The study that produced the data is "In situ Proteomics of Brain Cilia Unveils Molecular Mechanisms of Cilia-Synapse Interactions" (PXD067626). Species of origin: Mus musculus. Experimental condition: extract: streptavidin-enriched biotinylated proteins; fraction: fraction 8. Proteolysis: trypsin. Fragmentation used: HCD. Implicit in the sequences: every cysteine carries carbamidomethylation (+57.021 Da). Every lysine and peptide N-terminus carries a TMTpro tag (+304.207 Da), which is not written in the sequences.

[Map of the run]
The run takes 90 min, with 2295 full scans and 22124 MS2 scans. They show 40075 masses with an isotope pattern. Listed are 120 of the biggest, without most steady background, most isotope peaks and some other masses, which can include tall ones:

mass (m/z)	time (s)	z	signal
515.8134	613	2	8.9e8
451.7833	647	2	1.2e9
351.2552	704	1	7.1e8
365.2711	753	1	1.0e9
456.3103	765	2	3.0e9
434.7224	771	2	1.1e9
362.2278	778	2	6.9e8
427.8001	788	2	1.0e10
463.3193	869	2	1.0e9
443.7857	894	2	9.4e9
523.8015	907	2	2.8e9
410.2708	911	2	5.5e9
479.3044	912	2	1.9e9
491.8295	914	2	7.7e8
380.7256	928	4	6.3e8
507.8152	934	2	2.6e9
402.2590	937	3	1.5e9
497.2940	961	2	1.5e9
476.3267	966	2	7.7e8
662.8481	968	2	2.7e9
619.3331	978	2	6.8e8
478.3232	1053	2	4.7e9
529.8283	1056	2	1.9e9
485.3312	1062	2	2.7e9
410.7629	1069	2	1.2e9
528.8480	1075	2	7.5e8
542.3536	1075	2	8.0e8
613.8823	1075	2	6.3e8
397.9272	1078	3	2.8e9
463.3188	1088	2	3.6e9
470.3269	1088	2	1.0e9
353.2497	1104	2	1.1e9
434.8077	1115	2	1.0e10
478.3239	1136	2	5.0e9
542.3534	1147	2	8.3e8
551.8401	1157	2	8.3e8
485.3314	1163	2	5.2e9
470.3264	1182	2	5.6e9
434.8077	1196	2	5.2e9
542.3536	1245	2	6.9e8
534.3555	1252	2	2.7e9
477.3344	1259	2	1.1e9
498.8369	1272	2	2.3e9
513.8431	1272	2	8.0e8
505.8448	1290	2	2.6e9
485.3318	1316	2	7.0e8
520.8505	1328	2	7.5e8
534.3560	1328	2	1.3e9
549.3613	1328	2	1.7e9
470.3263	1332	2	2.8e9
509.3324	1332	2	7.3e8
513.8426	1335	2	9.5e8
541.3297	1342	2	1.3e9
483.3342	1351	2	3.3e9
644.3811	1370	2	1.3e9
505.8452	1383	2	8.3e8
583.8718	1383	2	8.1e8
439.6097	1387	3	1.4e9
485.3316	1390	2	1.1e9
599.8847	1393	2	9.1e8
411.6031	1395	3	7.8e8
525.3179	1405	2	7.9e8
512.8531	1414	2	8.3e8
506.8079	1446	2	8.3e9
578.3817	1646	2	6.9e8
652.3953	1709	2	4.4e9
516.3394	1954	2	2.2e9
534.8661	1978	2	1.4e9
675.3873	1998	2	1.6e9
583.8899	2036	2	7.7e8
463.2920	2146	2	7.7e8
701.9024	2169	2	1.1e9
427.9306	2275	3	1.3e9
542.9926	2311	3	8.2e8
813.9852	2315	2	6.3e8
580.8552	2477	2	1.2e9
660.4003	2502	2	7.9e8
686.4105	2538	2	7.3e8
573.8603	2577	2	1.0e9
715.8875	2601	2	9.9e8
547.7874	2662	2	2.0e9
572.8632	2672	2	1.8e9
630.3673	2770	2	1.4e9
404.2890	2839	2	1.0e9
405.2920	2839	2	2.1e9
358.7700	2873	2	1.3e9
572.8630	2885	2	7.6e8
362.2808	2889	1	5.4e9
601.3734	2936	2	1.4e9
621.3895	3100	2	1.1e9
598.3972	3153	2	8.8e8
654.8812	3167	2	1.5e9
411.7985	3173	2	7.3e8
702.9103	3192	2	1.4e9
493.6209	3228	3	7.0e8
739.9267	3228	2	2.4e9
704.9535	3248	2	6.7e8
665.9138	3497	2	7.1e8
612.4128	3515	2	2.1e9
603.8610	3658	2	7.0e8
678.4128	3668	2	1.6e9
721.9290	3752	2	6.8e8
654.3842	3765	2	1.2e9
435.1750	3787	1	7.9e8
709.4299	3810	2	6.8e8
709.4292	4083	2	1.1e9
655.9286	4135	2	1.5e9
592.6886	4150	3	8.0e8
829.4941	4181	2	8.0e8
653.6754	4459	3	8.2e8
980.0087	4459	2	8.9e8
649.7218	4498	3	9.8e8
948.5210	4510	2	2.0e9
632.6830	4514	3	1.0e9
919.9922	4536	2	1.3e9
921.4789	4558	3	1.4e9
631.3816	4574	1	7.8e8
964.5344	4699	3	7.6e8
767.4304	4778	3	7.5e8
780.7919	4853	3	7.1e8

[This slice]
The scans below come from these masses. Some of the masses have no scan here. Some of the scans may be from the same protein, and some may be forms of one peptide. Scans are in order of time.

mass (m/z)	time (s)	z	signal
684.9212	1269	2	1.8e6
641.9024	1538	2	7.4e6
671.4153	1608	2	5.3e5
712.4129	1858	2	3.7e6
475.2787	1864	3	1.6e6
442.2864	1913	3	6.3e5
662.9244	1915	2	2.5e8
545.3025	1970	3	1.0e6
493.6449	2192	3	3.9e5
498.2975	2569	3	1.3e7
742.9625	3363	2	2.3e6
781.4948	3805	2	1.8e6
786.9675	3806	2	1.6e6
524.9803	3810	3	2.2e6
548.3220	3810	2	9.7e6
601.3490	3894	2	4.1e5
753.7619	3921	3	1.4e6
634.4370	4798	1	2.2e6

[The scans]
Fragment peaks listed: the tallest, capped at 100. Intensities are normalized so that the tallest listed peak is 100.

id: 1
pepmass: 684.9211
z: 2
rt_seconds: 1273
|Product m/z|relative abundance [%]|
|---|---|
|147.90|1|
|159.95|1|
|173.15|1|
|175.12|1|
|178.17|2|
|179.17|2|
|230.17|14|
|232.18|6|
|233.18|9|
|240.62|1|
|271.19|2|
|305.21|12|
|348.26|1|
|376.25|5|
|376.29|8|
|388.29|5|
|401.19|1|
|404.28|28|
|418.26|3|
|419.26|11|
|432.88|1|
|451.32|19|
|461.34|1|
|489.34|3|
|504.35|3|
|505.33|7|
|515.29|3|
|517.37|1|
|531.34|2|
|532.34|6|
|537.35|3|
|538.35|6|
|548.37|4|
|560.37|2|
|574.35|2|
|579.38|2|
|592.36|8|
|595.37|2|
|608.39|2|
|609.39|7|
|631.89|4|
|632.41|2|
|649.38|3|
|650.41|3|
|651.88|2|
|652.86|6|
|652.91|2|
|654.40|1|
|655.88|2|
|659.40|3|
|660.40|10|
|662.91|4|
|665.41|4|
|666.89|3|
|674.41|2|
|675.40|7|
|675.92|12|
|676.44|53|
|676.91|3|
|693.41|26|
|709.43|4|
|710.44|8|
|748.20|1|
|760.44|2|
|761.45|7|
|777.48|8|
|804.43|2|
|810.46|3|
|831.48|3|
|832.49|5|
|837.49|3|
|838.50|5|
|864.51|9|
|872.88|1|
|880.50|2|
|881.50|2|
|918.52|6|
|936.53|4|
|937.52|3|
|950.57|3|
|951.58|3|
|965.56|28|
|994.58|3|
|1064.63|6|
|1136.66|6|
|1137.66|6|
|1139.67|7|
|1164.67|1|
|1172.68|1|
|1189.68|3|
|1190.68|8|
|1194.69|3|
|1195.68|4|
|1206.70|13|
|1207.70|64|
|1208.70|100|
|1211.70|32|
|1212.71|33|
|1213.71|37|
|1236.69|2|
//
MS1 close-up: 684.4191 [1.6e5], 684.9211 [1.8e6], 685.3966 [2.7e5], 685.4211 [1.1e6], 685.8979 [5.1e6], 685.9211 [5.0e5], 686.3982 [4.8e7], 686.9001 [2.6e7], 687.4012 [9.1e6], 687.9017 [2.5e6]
Assignment: VTSTPQK [99%]
Fragment assignments: 305.21 is tag ion; 376.29 is a1; 404.28 is b1; 451.32 is y1; 505.33 is b2; 574.35 is b3-18; 579.38 is y2; 592.36 is b3; 665.41 is a4; 675.40 is b4-18; 675.92 is parent-18(2+); 676.44 is y3; 693.41 is b4; 777.48 is y4; 864.51 is y5; 918.52 is b6; 965.56 is y6

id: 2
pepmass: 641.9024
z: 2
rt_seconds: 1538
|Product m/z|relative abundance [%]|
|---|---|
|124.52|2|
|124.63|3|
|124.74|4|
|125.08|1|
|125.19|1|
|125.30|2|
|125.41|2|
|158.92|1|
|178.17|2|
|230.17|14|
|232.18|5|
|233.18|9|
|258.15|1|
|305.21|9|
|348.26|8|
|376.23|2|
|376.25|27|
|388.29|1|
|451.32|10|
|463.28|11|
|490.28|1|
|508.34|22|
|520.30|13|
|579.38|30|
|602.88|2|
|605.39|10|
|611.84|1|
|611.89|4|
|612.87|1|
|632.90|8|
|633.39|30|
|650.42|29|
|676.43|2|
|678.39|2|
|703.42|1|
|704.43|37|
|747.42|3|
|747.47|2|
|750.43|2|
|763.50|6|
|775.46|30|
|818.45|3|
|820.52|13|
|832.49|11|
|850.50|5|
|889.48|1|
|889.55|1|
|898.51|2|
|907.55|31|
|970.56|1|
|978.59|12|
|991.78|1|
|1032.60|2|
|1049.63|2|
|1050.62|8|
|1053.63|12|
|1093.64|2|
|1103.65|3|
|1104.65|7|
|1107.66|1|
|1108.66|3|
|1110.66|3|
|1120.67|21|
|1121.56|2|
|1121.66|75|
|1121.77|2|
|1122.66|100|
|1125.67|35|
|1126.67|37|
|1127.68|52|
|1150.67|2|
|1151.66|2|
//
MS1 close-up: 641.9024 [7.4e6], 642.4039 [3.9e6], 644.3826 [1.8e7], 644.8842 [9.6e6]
Assignment: ASGLAAGK [99%]
Fragment assignments: 258.15 is internal SGL; 305.21 is tag ion; 348.26 is a1; 376.25 is b1; 451.32 is y1; 463.28 is b2; 508.34 is y2; 520.30 is b3; 579.38 is y3; 605.39 is a4; 632.90 is parent-18(2+); 633.39 is b4; 650.42 is y4; 676.43 is a5; 704.43 is b5; 747.47 is a6; 763.50 is y5; 775.46 is b6; 820.52 is y6; 832.49 is b7; 889.55 is y7-18; 907.55 is y7

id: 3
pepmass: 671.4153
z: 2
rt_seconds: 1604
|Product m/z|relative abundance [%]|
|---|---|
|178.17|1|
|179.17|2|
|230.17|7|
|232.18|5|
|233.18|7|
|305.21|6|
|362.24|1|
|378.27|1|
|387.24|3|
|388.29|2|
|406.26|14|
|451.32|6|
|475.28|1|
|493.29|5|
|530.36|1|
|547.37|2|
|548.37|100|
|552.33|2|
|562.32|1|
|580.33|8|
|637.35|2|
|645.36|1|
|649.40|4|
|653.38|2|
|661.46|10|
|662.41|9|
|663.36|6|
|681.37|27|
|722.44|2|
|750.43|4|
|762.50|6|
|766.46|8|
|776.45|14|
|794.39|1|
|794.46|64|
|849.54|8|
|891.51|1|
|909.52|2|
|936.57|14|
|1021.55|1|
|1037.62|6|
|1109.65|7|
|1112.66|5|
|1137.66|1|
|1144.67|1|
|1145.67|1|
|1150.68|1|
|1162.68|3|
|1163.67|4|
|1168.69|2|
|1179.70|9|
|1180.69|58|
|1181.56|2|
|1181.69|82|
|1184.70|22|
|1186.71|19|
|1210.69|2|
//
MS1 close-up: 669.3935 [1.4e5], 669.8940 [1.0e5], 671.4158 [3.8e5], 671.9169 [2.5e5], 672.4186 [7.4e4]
Assignment: TSSTLPK [98%]
Fragment assignments: 305.21 is tag ion; 378.27 is a1; 406.26 is b1; 451.32 is y1; 475.28 is b2-18; 493.29 is b2; 530.36 is y2-18; 548.37 is y2; 552.33 is a3; 562.32 is b3-18; 580.33 is b3; 653.38 is a4; 661.46 is y3; 662.41 is parent-18(2+); 663.36 is b4-18; 681.37 is b4; 762.50 is y4; 766.46 is a5; 776.45 is b5-18; 794.46 is b5; 849.54 is y5; 891.51 is b6; 936.57 is y6

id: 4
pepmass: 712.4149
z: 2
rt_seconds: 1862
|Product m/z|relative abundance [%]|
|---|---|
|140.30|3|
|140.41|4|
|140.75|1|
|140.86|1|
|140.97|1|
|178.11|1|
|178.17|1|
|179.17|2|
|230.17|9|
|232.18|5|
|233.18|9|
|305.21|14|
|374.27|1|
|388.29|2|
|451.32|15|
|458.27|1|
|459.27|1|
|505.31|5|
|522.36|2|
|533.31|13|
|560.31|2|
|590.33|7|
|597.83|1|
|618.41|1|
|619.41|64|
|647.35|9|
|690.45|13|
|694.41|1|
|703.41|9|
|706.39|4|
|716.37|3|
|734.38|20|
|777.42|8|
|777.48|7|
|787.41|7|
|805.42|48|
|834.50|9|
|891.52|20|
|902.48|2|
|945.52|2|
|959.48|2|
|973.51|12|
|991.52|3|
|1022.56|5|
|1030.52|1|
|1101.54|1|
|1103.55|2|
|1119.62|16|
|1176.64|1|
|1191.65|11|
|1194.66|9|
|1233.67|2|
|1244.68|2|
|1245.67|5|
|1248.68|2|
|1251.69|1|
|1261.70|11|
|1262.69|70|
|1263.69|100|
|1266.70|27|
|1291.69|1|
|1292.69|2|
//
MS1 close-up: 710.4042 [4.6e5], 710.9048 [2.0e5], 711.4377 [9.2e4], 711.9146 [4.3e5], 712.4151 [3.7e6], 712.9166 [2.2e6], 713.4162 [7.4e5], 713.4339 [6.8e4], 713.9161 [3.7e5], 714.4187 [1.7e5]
Assignment: PMGGSAPAK [99%]
Fragment assignments: 305.21 is tag ion; 374.27 is a1; 451.32 is y1; 505.31 is a2; 522.36 is y2; 533.31 is b2; 590.33 is b3; 619.41 is y3; 647.35 is b4; 690.45 is y4; 703.41 is parent-18(2+); 706.39 is a5; 716.37 is b5-18; 734.38 is b5; 777.42 is a6; 777.48 is y5; 787.41 is b6-18; 805.42 is b6; 834.50 is y6; 891.52 is y7; 902.48 is b7; 945.52 is a8; 973.51 is b8; 1022.56 is y8

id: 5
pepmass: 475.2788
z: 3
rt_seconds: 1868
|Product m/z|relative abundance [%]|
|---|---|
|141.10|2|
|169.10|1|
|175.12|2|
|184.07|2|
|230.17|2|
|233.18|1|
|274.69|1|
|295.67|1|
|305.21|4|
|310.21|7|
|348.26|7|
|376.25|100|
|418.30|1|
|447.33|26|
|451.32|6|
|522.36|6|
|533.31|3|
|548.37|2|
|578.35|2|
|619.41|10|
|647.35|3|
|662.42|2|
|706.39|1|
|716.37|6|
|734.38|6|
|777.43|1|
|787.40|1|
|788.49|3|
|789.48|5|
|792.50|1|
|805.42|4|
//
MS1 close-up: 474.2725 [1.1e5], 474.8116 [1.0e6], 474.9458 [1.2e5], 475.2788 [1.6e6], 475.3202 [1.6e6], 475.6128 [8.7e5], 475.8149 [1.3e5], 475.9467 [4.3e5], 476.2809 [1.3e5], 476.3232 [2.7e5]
The same neutral mass as scan 4, at another charge and at about the same time. Shared peaks include scan 4's b2, b4, b5, b6, y1, y2 and y3.
Assignment: PMGGSAPAK [99%]
Fragment assignments: 305.21 is tag ion; 310.21 is y3(2+); 451.32 is y1; 522.36 is y2; 533.31 is b2; 619.41 is y3; 647.35 is b4; 706.39 is a5; 716.37 is b5-18; 734.38 is b5; 777.43 is a6; 787.40 is b6-18; 805.42 is b6

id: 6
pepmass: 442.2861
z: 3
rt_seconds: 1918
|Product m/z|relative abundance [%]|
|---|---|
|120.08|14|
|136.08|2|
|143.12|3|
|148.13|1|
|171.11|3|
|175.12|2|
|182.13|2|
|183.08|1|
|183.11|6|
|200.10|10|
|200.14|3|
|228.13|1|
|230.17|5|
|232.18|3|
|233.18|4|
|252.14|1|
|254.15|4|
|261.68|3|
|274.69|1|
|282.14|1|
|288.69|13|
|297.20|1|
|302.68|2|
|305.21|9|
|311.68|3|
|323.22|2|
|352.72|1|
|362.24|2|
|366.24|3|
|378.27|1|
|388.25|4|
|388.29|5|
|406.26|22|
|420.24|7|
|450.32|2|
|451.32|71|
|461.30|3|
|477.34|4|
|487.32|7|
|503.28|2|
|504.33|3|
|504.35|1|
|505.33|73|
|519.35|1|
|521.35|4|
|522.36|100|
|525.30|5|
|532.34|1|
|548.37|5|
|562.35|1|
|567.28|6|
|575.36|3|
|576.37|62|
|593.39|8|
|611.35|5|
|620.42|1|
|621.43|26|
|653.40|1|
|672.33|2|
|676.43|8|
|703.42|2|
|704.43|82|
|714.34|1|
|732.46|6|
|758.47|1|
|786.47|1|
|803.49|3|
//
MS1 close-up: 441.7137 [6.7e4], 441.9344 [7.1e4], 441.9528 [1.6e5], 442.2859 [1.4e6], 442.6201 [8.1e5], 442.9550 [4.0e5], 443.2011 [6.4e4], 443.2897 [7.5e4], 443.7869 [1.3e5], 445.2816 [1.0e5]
Assignment: TVAQVAK [98%]
Fragment assignments: 143.12 is internal VA-28; 171.11 is internal VA; 200.10 is internal AQ; 200.14 is internal QV-28; 228.13 is internal QV; 261.68 is y2(2+); 305.21 is tag ion; 378.27 is a1; 406.26 is b1; 451.32 is y1; 477.34 is a2; 487.32 is b2-18; 504.35 is y2-18; 505.33 is b2; 522.36 is y2; 548.37 is a3; 576.37 is b3; 621.43 is y3; 676.43 is a4; 704.43 is b4; 732.46 is y4-17; 786.47 is b5-17; 803.49 is b5

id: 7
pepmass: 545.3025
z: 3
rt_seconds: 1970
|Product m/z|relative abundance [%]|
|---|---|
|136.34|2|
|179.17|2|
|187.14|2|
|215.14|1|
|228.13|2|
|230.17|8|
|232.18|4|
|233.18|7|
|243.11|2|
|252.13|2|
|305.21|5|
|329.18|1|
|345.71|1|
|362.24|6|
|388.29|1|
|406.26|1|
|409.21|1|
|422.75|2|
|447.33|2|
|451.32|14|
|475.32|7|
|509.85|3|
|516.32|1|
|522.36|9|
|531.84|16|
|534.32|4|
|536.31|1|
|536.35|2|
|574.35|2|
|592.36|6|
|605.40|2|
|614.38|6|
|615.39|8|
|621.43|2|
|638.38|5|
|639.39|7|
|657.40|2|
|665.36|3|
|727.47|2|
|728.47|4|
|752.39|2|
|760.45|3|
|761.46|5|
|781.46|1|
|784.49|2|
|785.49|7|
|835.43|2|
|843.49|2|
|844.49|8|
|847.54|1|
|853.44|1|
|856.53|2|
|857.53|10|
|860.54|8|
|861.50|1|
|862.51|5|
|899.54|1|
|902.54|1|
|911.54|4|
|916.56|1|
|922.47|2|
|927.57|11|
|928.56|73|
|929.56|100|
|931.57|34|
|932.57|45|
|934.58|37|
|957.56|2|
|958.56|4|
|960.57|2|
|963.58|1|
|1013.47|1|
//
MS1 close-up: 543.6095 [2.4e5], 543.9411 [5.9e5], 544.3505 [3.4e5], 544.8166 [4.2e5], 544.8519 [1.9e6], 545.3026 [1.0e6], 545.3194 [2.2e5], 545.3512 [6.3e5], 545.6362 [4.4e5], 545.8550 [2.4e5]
Assignment: TQMSTCVAK [90%]
Fragment assignments: 305.21 is tag ion; 406.26 is b1; 451.32 is y1; 522.36 is y2; 534.32 is b2; 621.43 is y3; 665.36 is b3; 752.39 is b4; 781.46 is y4; 835.43 is b5-18; 853.44 is b5; 1013.47 is b6

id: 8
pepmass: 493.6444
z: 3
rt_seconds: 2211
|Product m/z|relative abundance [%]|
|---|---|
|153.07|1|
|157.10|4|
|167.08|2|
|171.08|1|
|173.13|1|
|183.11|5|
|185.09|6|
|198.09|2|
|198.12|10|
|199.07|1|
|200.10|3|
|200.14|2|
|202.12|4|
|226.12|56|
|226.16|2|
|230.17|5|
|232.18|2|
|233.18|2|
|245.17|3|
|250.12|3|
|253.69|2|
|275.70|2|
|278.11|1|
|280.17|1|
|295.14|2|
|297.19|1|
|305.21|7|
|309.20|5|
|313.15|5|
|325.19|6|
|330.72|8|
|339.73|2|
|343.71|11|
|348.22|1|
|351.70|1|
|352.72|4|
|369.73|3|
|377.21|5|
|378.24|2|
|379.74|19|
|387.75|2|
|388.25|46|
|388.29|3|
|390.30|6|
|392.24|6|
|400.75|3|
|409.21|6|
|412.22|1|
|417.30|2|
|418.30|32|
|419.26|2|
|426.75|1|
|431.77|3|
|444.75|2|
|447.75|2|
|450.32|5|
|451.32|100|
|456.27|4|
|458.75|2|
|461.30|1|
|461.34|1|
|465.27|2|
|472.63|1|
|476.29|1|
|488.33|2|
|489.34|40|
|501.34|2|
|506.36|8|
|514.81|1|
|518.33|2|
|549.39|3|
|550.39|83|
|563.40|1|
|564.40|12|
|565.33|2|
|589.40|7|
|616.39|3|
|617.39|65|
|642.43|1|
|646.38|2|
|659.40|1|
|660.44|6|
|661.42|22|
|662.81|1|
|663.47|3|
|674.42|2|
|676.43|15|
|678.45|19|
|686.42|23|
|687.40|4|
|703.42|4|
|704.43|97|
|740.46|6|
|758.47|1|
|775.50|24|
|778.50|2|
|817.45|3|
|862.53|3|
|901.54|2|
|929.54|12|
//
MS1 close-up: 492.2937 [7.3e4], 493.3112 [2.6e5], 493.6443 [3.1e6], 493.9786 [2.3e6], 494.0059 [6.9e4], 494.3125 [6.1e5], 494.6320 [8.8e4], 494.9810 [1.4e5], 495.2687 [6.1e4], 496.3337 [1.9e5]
Assignment: LAQSPQVK [99%]
Fragment assignments: 157.10 is internal SP-28; 167.08 is internal SP-18; 185.09 is internal SP; 198.12 is internal PQ-28; 200.10 is internal AQ; 226.12 is internal PQ; 226.16 is y1(2+); 275.70 is y2(2+); 295.14 is internal QSP-18; 305.21 is tag ion; 313.15 is internal QSP; 325.19 is internal PQV; 339.73 is y3(2+); 379.74 is y4-17(2+); 388.25 is y4(2+); 390.30 is a1; 412.22 is internal SPQV; 418.30 is b1; 431.77 is y5(2+); 451.32 is y1; 461.34 is a2; 489.34 is b2; 550.39 is y2; 589.40 is a3; 617.39 is b3; 660.44 is y3-18; 661.42 is y3-17; 676.43 is a4; 678.45 is y3; 686.42 is b4-18; 687.40 is b4-17; 704.43 is b4; 758.47 is y4-17; 775.50 is y4; 862.53 is y5; 901.54 is a6; 929.54 is b6

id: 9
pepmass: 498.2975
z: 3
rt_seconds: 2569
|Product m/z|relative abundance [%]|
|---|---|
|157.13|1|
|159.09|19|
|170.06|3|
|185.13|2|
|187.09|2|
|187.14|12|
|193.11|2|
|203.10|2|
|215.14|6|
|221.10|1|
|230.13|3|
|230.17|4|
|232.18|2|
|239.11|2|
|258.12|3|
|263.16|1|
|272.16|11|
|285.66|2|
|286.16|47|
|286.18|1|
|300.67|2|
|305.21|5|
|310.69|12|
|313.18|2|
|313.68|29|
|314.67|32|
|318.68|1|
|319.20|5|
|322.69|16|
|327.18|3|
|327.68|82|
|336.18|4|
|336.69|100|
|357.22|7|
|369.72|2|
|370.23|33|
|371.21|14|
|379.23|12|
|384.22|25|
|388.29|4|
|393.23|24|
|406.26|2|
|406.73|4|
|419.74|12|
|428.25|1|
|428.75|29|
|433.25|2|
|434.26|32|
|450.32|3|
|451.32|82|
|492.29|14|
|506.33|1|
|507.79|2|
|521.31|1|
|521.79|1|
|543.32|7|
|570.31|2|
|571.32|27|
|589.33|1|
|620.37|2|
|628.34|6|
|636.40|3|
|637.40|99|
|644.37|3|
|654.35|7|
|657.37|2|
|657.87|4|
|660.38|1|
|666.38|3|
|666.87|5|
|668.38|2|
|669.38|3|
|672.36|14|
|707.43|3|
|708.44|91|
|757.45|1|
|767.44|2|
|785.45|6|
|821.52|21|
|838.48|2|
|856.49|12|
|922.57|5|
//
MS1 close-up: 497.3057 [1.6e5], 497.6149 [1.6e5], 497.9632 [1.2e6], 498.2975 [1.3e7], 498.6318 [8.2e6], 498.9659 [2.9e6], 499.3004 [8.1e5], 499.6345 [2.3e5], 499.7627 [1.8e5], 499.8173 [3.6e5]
Assignment: EHTLAWK [99%]
Fragment assignments: 157.13 is internal LA-28; 159.09 is immonium W; 185.13 is internal LA; 187.14 is internal TL-28; 215.14 is internal TL; 221.10 is internal HT-18; 230.13 is internal AW-28; 239.11 is internal HT; 258.12 is internal AW; 286.16 is b2(2+); 286.18 is internal TLA; 305.21 is tag ion; 310.69 is y2-17(2+); 319.20 is y2(2+); 327.68 is b3-18(2+); 336.69 is b3(2+); 384.22 is b4-18(2+); 393.23 is b4(2+); 406.26 is a1; 419.74 is b5-18(2+); 428.75 is b5(2+); 434.26 is b1; 451.32 is y1; 492.29 is parent-18(3+); 521.31 is y6-18(2+); 521.79 is b6(2+); 543.32 is a2; 571.32 is b2; 620.37 is y2-17; 637.40 is y2; 644.37 is a3; 654.35 is b3-18; 672.36 is b3; 708.44 is y3; 757.45 is a4; 767.44 is b4-18; 785.45 is b4; 821.52 is y4; 838.48 is b5-18; 856.49 is b5; 922.57 is y5

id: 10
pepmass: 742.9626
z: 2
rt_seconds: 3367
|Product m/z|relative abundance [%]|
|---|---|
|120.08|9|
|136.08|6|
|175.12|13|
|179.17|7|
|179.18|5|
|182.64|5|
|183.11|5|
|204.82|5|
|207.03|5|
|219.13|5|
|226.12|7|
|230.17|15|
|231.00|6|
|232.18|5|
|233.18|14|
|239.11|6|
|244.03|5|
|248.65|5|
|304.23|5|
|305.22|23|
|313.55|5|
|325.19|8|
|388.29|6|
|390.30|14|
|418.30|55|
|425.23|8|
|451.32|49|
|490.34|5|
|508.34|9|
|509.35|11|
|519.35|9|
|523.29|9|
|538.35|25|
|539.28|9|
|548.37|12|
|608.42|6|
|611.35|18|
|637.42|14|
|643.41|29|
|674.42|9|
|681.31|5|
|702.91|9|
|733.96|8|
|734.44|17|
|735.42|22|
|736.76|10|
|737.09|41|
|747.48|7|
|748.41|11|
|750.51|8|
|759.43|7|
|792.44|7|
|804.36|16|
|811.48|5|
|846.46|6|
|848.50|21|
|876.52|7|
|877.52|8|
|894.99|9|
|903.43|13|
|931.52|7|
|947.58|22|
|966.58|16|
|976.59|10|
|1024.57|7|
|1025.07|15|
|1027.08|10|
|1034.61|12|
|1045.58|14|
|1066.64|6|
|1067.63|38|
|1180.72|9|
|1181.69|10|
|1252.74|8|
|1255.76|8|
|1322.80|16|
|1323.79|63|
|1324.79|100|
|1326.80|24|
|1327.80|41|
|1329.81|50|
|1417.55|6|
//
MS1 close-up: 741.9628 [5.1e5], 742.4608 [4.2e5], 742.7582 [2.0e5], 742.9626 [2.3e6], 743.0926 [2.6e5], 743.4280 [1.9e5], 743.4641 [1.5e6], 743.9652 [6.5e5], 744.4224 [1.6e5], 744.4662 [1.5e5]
Assignment: ITSELVSK [90%]; or LTDTLVSK [10%]
Fragment assignments for the first candidate: 305.22 is tag ion; 390.30 is a1; 418.30 is b1; 451.32 is y1; 519.35 is b2; 538.35 is y2; 637.42 is y3; 733.96 is parent-18(2+); 735.42 is b4; 750.51 is y4; 848.50 is b5; 947.58 is b6; 966.58 is y6; 1034.61 is b7; 1067.63 is y7

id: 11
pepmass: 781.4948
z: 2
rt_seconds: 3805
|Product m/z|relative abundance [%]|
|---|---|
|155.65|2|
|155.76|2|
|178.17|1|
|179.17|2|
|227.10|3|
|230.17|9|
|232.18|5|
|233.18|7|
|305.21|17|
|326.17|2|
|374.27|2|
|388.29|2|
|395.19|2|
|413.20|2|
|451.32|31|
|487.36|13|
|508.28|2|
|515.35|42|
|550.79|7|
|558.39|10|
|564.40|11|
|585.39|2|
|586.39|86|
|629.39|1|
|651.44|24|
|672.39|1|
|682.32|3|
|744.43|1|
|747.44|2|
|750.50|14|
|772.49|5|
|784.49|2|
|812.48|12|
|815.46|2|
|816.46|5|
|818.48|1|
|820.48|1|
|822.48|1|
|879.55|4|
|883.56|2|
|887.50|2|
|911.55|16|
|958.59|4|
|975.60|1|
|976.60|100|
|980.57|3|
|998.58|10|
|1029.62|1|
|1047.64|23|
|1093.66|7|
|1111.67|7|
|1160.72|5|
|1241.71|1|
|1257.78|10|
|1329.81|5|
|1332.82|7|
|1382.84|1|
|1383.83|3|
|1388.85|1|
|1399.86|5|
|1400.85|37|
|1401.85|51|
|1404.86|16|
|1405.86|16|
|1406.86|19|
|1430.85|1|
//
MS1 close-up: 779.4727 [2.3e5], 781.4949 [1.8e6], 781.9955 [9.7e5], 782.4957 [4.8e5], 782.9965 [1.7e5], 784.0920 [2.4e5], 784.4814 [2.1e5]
Assignment: PLAPEVSIK [99%]
Fragment assignments: 227.10 is internal PE; 305.21 is tag ion; 326.17 is internal PEV; 374.27 is a1; 413.20 is internal PEVS; 451.32 is y1; 487.36 is a2; 515.35 is b2; 558.39 is a3; 564.40 is y2; 586.39 is b3; 651.44 is y3; 750.50 is y4; 772.49 is parent-18(2+); 784.49 is a5; 812.48 is b5; 879.55 is y5; 883.56 is a6; 911.55 is b6; 958.59 is y6-18; 976.60 is y6; 980.57 is b7-18; 998.58 is b7; 1029.62 is y7-18; 1047.64 is y7; 1093.66 is b8-18; 1111.67 is b8; 1160.72 is y8

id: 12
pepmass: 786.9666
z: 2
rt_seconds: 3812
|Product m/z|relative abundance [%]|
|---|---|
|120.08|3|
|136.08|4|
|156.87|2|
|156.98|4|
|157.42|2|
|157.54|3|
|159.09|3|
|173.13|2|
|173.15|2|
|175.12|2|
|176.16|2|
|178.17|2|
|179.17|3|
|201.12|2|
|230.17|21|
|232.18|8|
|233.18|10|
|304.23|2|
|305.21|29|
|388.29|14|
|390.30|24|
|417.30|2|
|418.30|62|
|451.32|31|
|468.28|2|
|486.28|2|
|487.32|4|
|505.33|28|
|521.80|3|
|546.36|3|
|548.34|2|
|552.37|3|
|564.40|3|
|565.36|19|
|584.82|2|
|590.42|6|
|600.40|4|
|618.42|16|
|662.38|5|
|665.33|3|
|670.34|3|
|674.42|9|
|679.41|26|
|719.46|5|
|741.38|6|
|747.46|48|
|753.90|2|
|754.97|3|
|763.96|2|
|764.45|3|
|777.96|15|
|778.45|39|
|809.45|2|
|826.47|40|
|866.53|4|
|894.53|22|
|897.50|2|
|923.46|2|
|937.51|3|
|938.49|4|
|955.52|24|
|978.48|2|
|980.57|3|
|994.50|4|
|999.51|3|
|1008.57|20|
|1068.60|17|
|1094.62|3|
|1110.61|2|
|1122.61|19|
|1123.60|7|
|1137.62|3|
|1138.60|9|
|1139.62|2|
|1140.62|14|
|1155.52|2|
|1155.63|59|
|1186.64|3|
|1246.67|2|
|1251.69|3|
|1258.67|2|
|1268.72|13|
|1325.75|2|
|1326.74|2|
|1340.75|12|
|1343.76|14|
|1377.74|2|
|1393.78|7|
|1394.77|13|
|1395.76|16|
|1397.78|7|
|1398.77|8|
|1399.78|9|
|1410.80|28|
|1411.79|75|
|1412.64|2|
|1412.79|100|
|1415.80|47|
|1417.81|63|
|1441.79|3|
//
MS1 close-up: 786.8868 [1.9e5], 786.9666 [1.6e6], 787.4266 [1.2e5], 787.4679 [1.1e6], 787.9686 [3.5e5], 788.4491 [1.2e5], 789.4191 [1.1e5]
Assignment: ISLEFNNK [99%]
Fragment assignments: 120.08 is immonium F; 173.13 is internal SL-28; 201.12 is internal SL; 305.21 is tag ion; 390.30 is a1; 418.30 is b1; 451.32 is y1; 487.32 is b2-18; 505.33 is b2; 548.34 is y2-17; 565.36 is y2; 590.42 is a3; 600.40 is b3-18; 618.42 is b3; 662.38 is y3-17; 679.41 is y3; 719.46 is a4; 747.46 is b4; 777.96 is parent-18(2+); 778.45 is parent-17(2+); 809.45 is y4-17; 826.47 is y4; 866.53 is a5; 894.53 is b5; 937.51 is y5-18; 938.49 is y5-17; 955.52 is y5; 980.57 is a6; 1008.57 is b6; 1068.60 is y6; 1094.62 is a7; 1122.61 is b7; 1137.62 is y7-18; 1138.60 is y7-17; 1155.63 is y7

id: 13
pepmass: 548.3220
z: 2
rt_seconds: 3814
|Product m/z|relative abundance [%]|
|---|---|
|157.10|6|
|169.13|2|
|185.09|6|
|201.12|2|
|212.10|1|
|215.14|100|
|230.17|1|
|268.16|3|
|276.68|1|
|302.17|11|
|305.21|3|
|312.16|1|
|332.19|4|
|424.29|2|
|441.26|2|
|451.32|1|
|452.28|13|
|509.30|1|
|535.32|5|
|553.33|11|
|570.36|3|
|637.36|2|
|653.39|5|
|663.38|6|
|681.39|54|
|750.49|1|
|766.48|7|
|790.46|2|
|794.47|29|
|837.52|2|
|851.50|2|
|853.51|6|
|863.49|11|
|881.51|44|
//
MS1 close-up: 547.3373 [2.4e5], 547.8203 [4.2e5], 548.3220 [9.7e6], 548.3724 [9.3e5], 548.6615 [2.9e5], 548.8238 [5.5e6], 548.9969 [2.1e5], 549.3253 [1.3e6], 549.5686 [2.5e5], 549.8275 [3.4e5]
Assignment: FTQISPV [98%]
Fragment assignments: 157.10 is internal SP-28; 185.09 is internal SP; 201.12 is internal IS; 215.14 is y2; 302.17 is y3; 305.21 is tag ion; 424.29 is a1; 452.28 is b1; 535.32 is b2-18; 553.33 is b2; 653.39 is a3; 663.38 is b3-18; 681.39 is b3; 766.48 is a4; 794.47 is b4; 853.51 is a5; 863.49 is b5-18; 881.51 is b5

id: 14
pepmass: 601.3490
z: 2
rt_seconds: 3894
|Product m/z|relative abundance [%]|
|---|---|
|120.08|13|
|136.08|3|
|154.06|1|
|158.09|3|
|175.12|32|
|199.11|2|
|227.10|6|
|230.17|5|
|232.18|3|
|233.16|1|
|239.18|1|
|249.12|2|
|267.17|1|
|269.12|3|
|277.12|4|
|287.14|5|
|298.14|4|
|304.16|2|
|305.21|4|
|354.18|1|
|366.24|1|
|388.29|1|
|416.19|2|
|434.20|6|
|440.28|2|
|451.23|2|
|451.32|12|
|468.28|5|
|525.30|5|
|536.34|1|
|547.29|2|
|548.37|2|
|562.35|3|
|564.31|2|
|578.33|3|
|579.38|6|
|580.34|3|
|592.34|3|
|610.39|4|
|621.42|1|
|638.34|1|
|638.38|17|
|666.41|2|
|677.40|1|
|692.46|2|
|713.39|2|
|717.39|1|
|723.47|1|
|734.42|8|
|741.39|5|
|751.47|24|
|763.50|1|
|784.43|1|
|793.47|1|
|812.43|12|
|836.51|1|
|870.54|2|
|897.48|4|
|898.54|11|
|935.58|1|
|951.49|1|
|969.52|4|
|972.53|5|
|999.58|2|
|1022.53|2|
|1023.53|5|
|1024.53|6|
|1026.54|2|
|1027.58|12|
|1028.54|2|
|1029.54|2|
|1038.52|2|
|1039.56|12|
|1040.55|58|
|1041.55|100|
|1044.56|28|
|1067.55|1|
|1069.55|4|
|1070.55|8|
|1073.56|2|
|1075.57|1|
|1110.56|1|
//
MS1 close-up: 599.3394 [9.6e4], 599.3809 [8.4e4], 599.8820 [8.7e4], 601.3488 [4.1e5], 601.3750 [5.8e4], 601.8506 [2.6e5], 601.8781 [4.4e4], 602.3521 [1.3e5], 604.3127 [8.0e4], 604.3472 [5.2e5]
Assignment: YGLLFER [99%]
Fragment assignments: 120.08 is immonium F; 136.08 is immonium Y; 158.09 is y1-17; 175.12 is y1; 287.14 is y2-17; 304.16 is y2; 305.21 is tag ion; 434.20 is y3-17; 440.28 is a1; 451.23 is y3; 468.28 is b1; 525.30 is b2; 547.29 is y4-17; 564.31 is y4; 592.34 is parent-18(2+); 610.39 is a3; 638.38 is b3; 677.40 is y5; 717.39 is y6-17; 723.47 is a4; 734.42 is y6; 751.47 is b4; 870.54 is a5; 898.54 is b5; 999.58 is a6; 1027.58 is b6

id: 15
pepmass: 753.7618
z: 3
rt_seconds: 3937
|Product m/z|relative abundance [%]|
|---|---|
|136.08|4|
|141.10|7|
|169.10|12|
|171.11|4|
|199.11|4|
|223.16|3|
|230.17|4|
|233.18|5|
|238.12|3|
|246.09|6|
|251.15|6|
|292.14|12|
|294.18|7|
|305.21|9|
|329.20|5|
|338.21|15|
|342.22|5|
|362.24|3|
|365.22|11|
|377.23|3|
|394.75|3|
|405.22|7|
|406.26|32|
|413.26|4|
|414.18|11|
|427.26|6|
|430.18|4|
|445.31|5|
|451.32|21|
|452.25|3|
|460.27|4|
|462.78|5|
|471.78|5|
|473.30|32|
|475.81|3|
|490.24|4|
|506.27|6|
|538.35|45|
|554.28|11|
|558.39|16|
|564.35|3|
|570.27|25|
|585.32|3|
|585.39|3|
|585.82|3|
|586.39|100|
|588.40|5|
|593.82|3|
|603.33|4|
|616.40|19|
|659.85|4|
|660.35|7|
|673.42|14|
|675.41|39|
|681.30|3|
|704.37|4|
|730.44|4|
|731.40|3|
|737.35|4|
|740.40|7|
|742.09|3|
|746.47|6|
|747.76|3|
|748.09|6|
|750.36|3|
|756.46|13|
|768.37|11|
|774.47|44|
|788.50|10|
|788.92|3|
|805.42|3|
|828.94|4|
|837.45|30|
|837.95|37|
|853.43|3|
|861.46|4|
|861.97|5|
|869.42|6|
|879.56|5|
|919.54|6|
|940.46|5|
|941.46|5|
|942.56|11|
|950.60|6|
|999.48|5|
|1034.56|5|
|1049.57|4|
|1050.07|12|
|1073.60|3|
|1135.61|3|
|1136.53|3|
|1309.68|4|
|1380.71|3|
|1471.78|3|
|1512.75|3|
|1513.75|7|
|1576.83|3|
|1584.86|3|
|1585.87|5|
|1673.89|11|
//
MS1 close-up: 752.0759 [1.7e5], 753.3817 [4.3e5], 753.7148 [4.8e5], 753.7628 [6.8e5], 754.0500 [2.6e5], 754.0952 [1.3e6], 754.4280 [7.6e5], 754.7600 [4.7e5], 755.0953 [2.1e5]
Assignment: PAIPPVASSTDMLHSK [99%]
Fragment assignments: 171.11 is internal VA; 223.16 is internal LH-28; 251.15 is internal LH; 294.18 is internal PPV; 305.21 is tag ion; 329.20 is y3-18(2+); 338.21 is y3(2+); 365.22 is internal PPVA; 394.75 is y4(2+); 445.31 is a2; 451.32 is y1; 452.25 is internal PPVAS; 460.27 is y5(2+); 473.30 is b2; 538.35 is y2; 558.39 is a3; 586.39 is b3; 675.41 is y3; 740.40 is y11(2+); 747.76 is parent-18(3+); 748.09 is parent-18(3+) 13C; 788.50 is y4; 788.92 is y12(2+); 837.45 is y13(2+); 837.95 is y13(2+) 13C; 861.46 is b14(2+); 861.97 is b14(2+) 13C; 879.56 is b6; 919.54 is y5; 950.60 is b7; 1034.56 is y6; 1135.61 is y7; 1309.68 is y9; 1380.71 is y10; 1471.78 is b12; 1576.83 is y12; 1584.86 is b13; 1585.87 is b13 13C; 1673.89 is y13

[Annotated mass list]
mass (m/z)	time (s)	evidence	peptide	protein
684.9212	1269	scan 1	VTSTPQK	Anapc1
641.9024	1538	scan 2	ASGLAAGK	Gart
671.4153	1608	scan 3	TSSTLPK	Ckap5 (or a close relative)
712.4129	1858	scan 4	PMGGSAPAK	Ckap5
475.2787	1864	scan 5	PMGGSAPAK	Ckap5
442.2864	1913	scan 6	TVAQVAK	Chid1
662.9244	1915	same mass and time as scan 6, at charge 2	TVAQVAK	Chid1
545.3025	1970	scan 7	TQMSTCVAK	Ckap5
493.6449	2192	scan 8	LAQSPQVK	Gart
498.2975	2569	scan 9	EHTLAWK	Gart
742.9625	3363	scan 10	ITSELVSK	Ckap5
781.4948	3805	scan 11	PLAPEVSIK	Cad
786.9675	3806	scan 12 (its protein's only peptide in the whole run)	ISLEFNNK	Dgkh (rests on one peptide)
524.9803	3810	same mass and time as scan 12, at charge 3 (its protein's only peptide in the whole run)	ISLEFNNK	Dgkh (rests on one peptide)
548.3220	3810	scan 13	FTQISPV	Chid1
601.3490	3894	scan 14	YGLLFER	Anapc1
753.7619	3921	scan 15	PAIPPVASSTDMLHSK	Ckap5
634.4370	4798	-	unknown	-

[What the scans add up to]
- Scans 1 and 14: 2 peptides of Anaphase-promoting complex subunit 1 (Anapc1, P53995). These scans cover residues 185-191 and 899-905 of its 1944 residues.
- Scans 2, 8 and 9: 3 peptides of Trifunctional purine biosynthetic protein adenosine-3 (Gart, Q64737). These scans cover residues 14-28 and 149-156 of its 1010 residues.
- Scans 3, 4, 5, 7, 10 and 15: 5 peptides of Cytoskeleton-associated protein 5 (Ckap5, A2AGT5). These scans cover residues 428-434, 861-868, 1094-1102, 1198-1206 and 1966-1981 of its 2032 residues. 1 of the peptides could also come from a close relative.
- Scans 6 and 13: 2 peptides of Chitinase domain-containing protein 1 (Chid1, Q922Q9). These scans cover residues 103-109 and 176-182 of its 393 residues.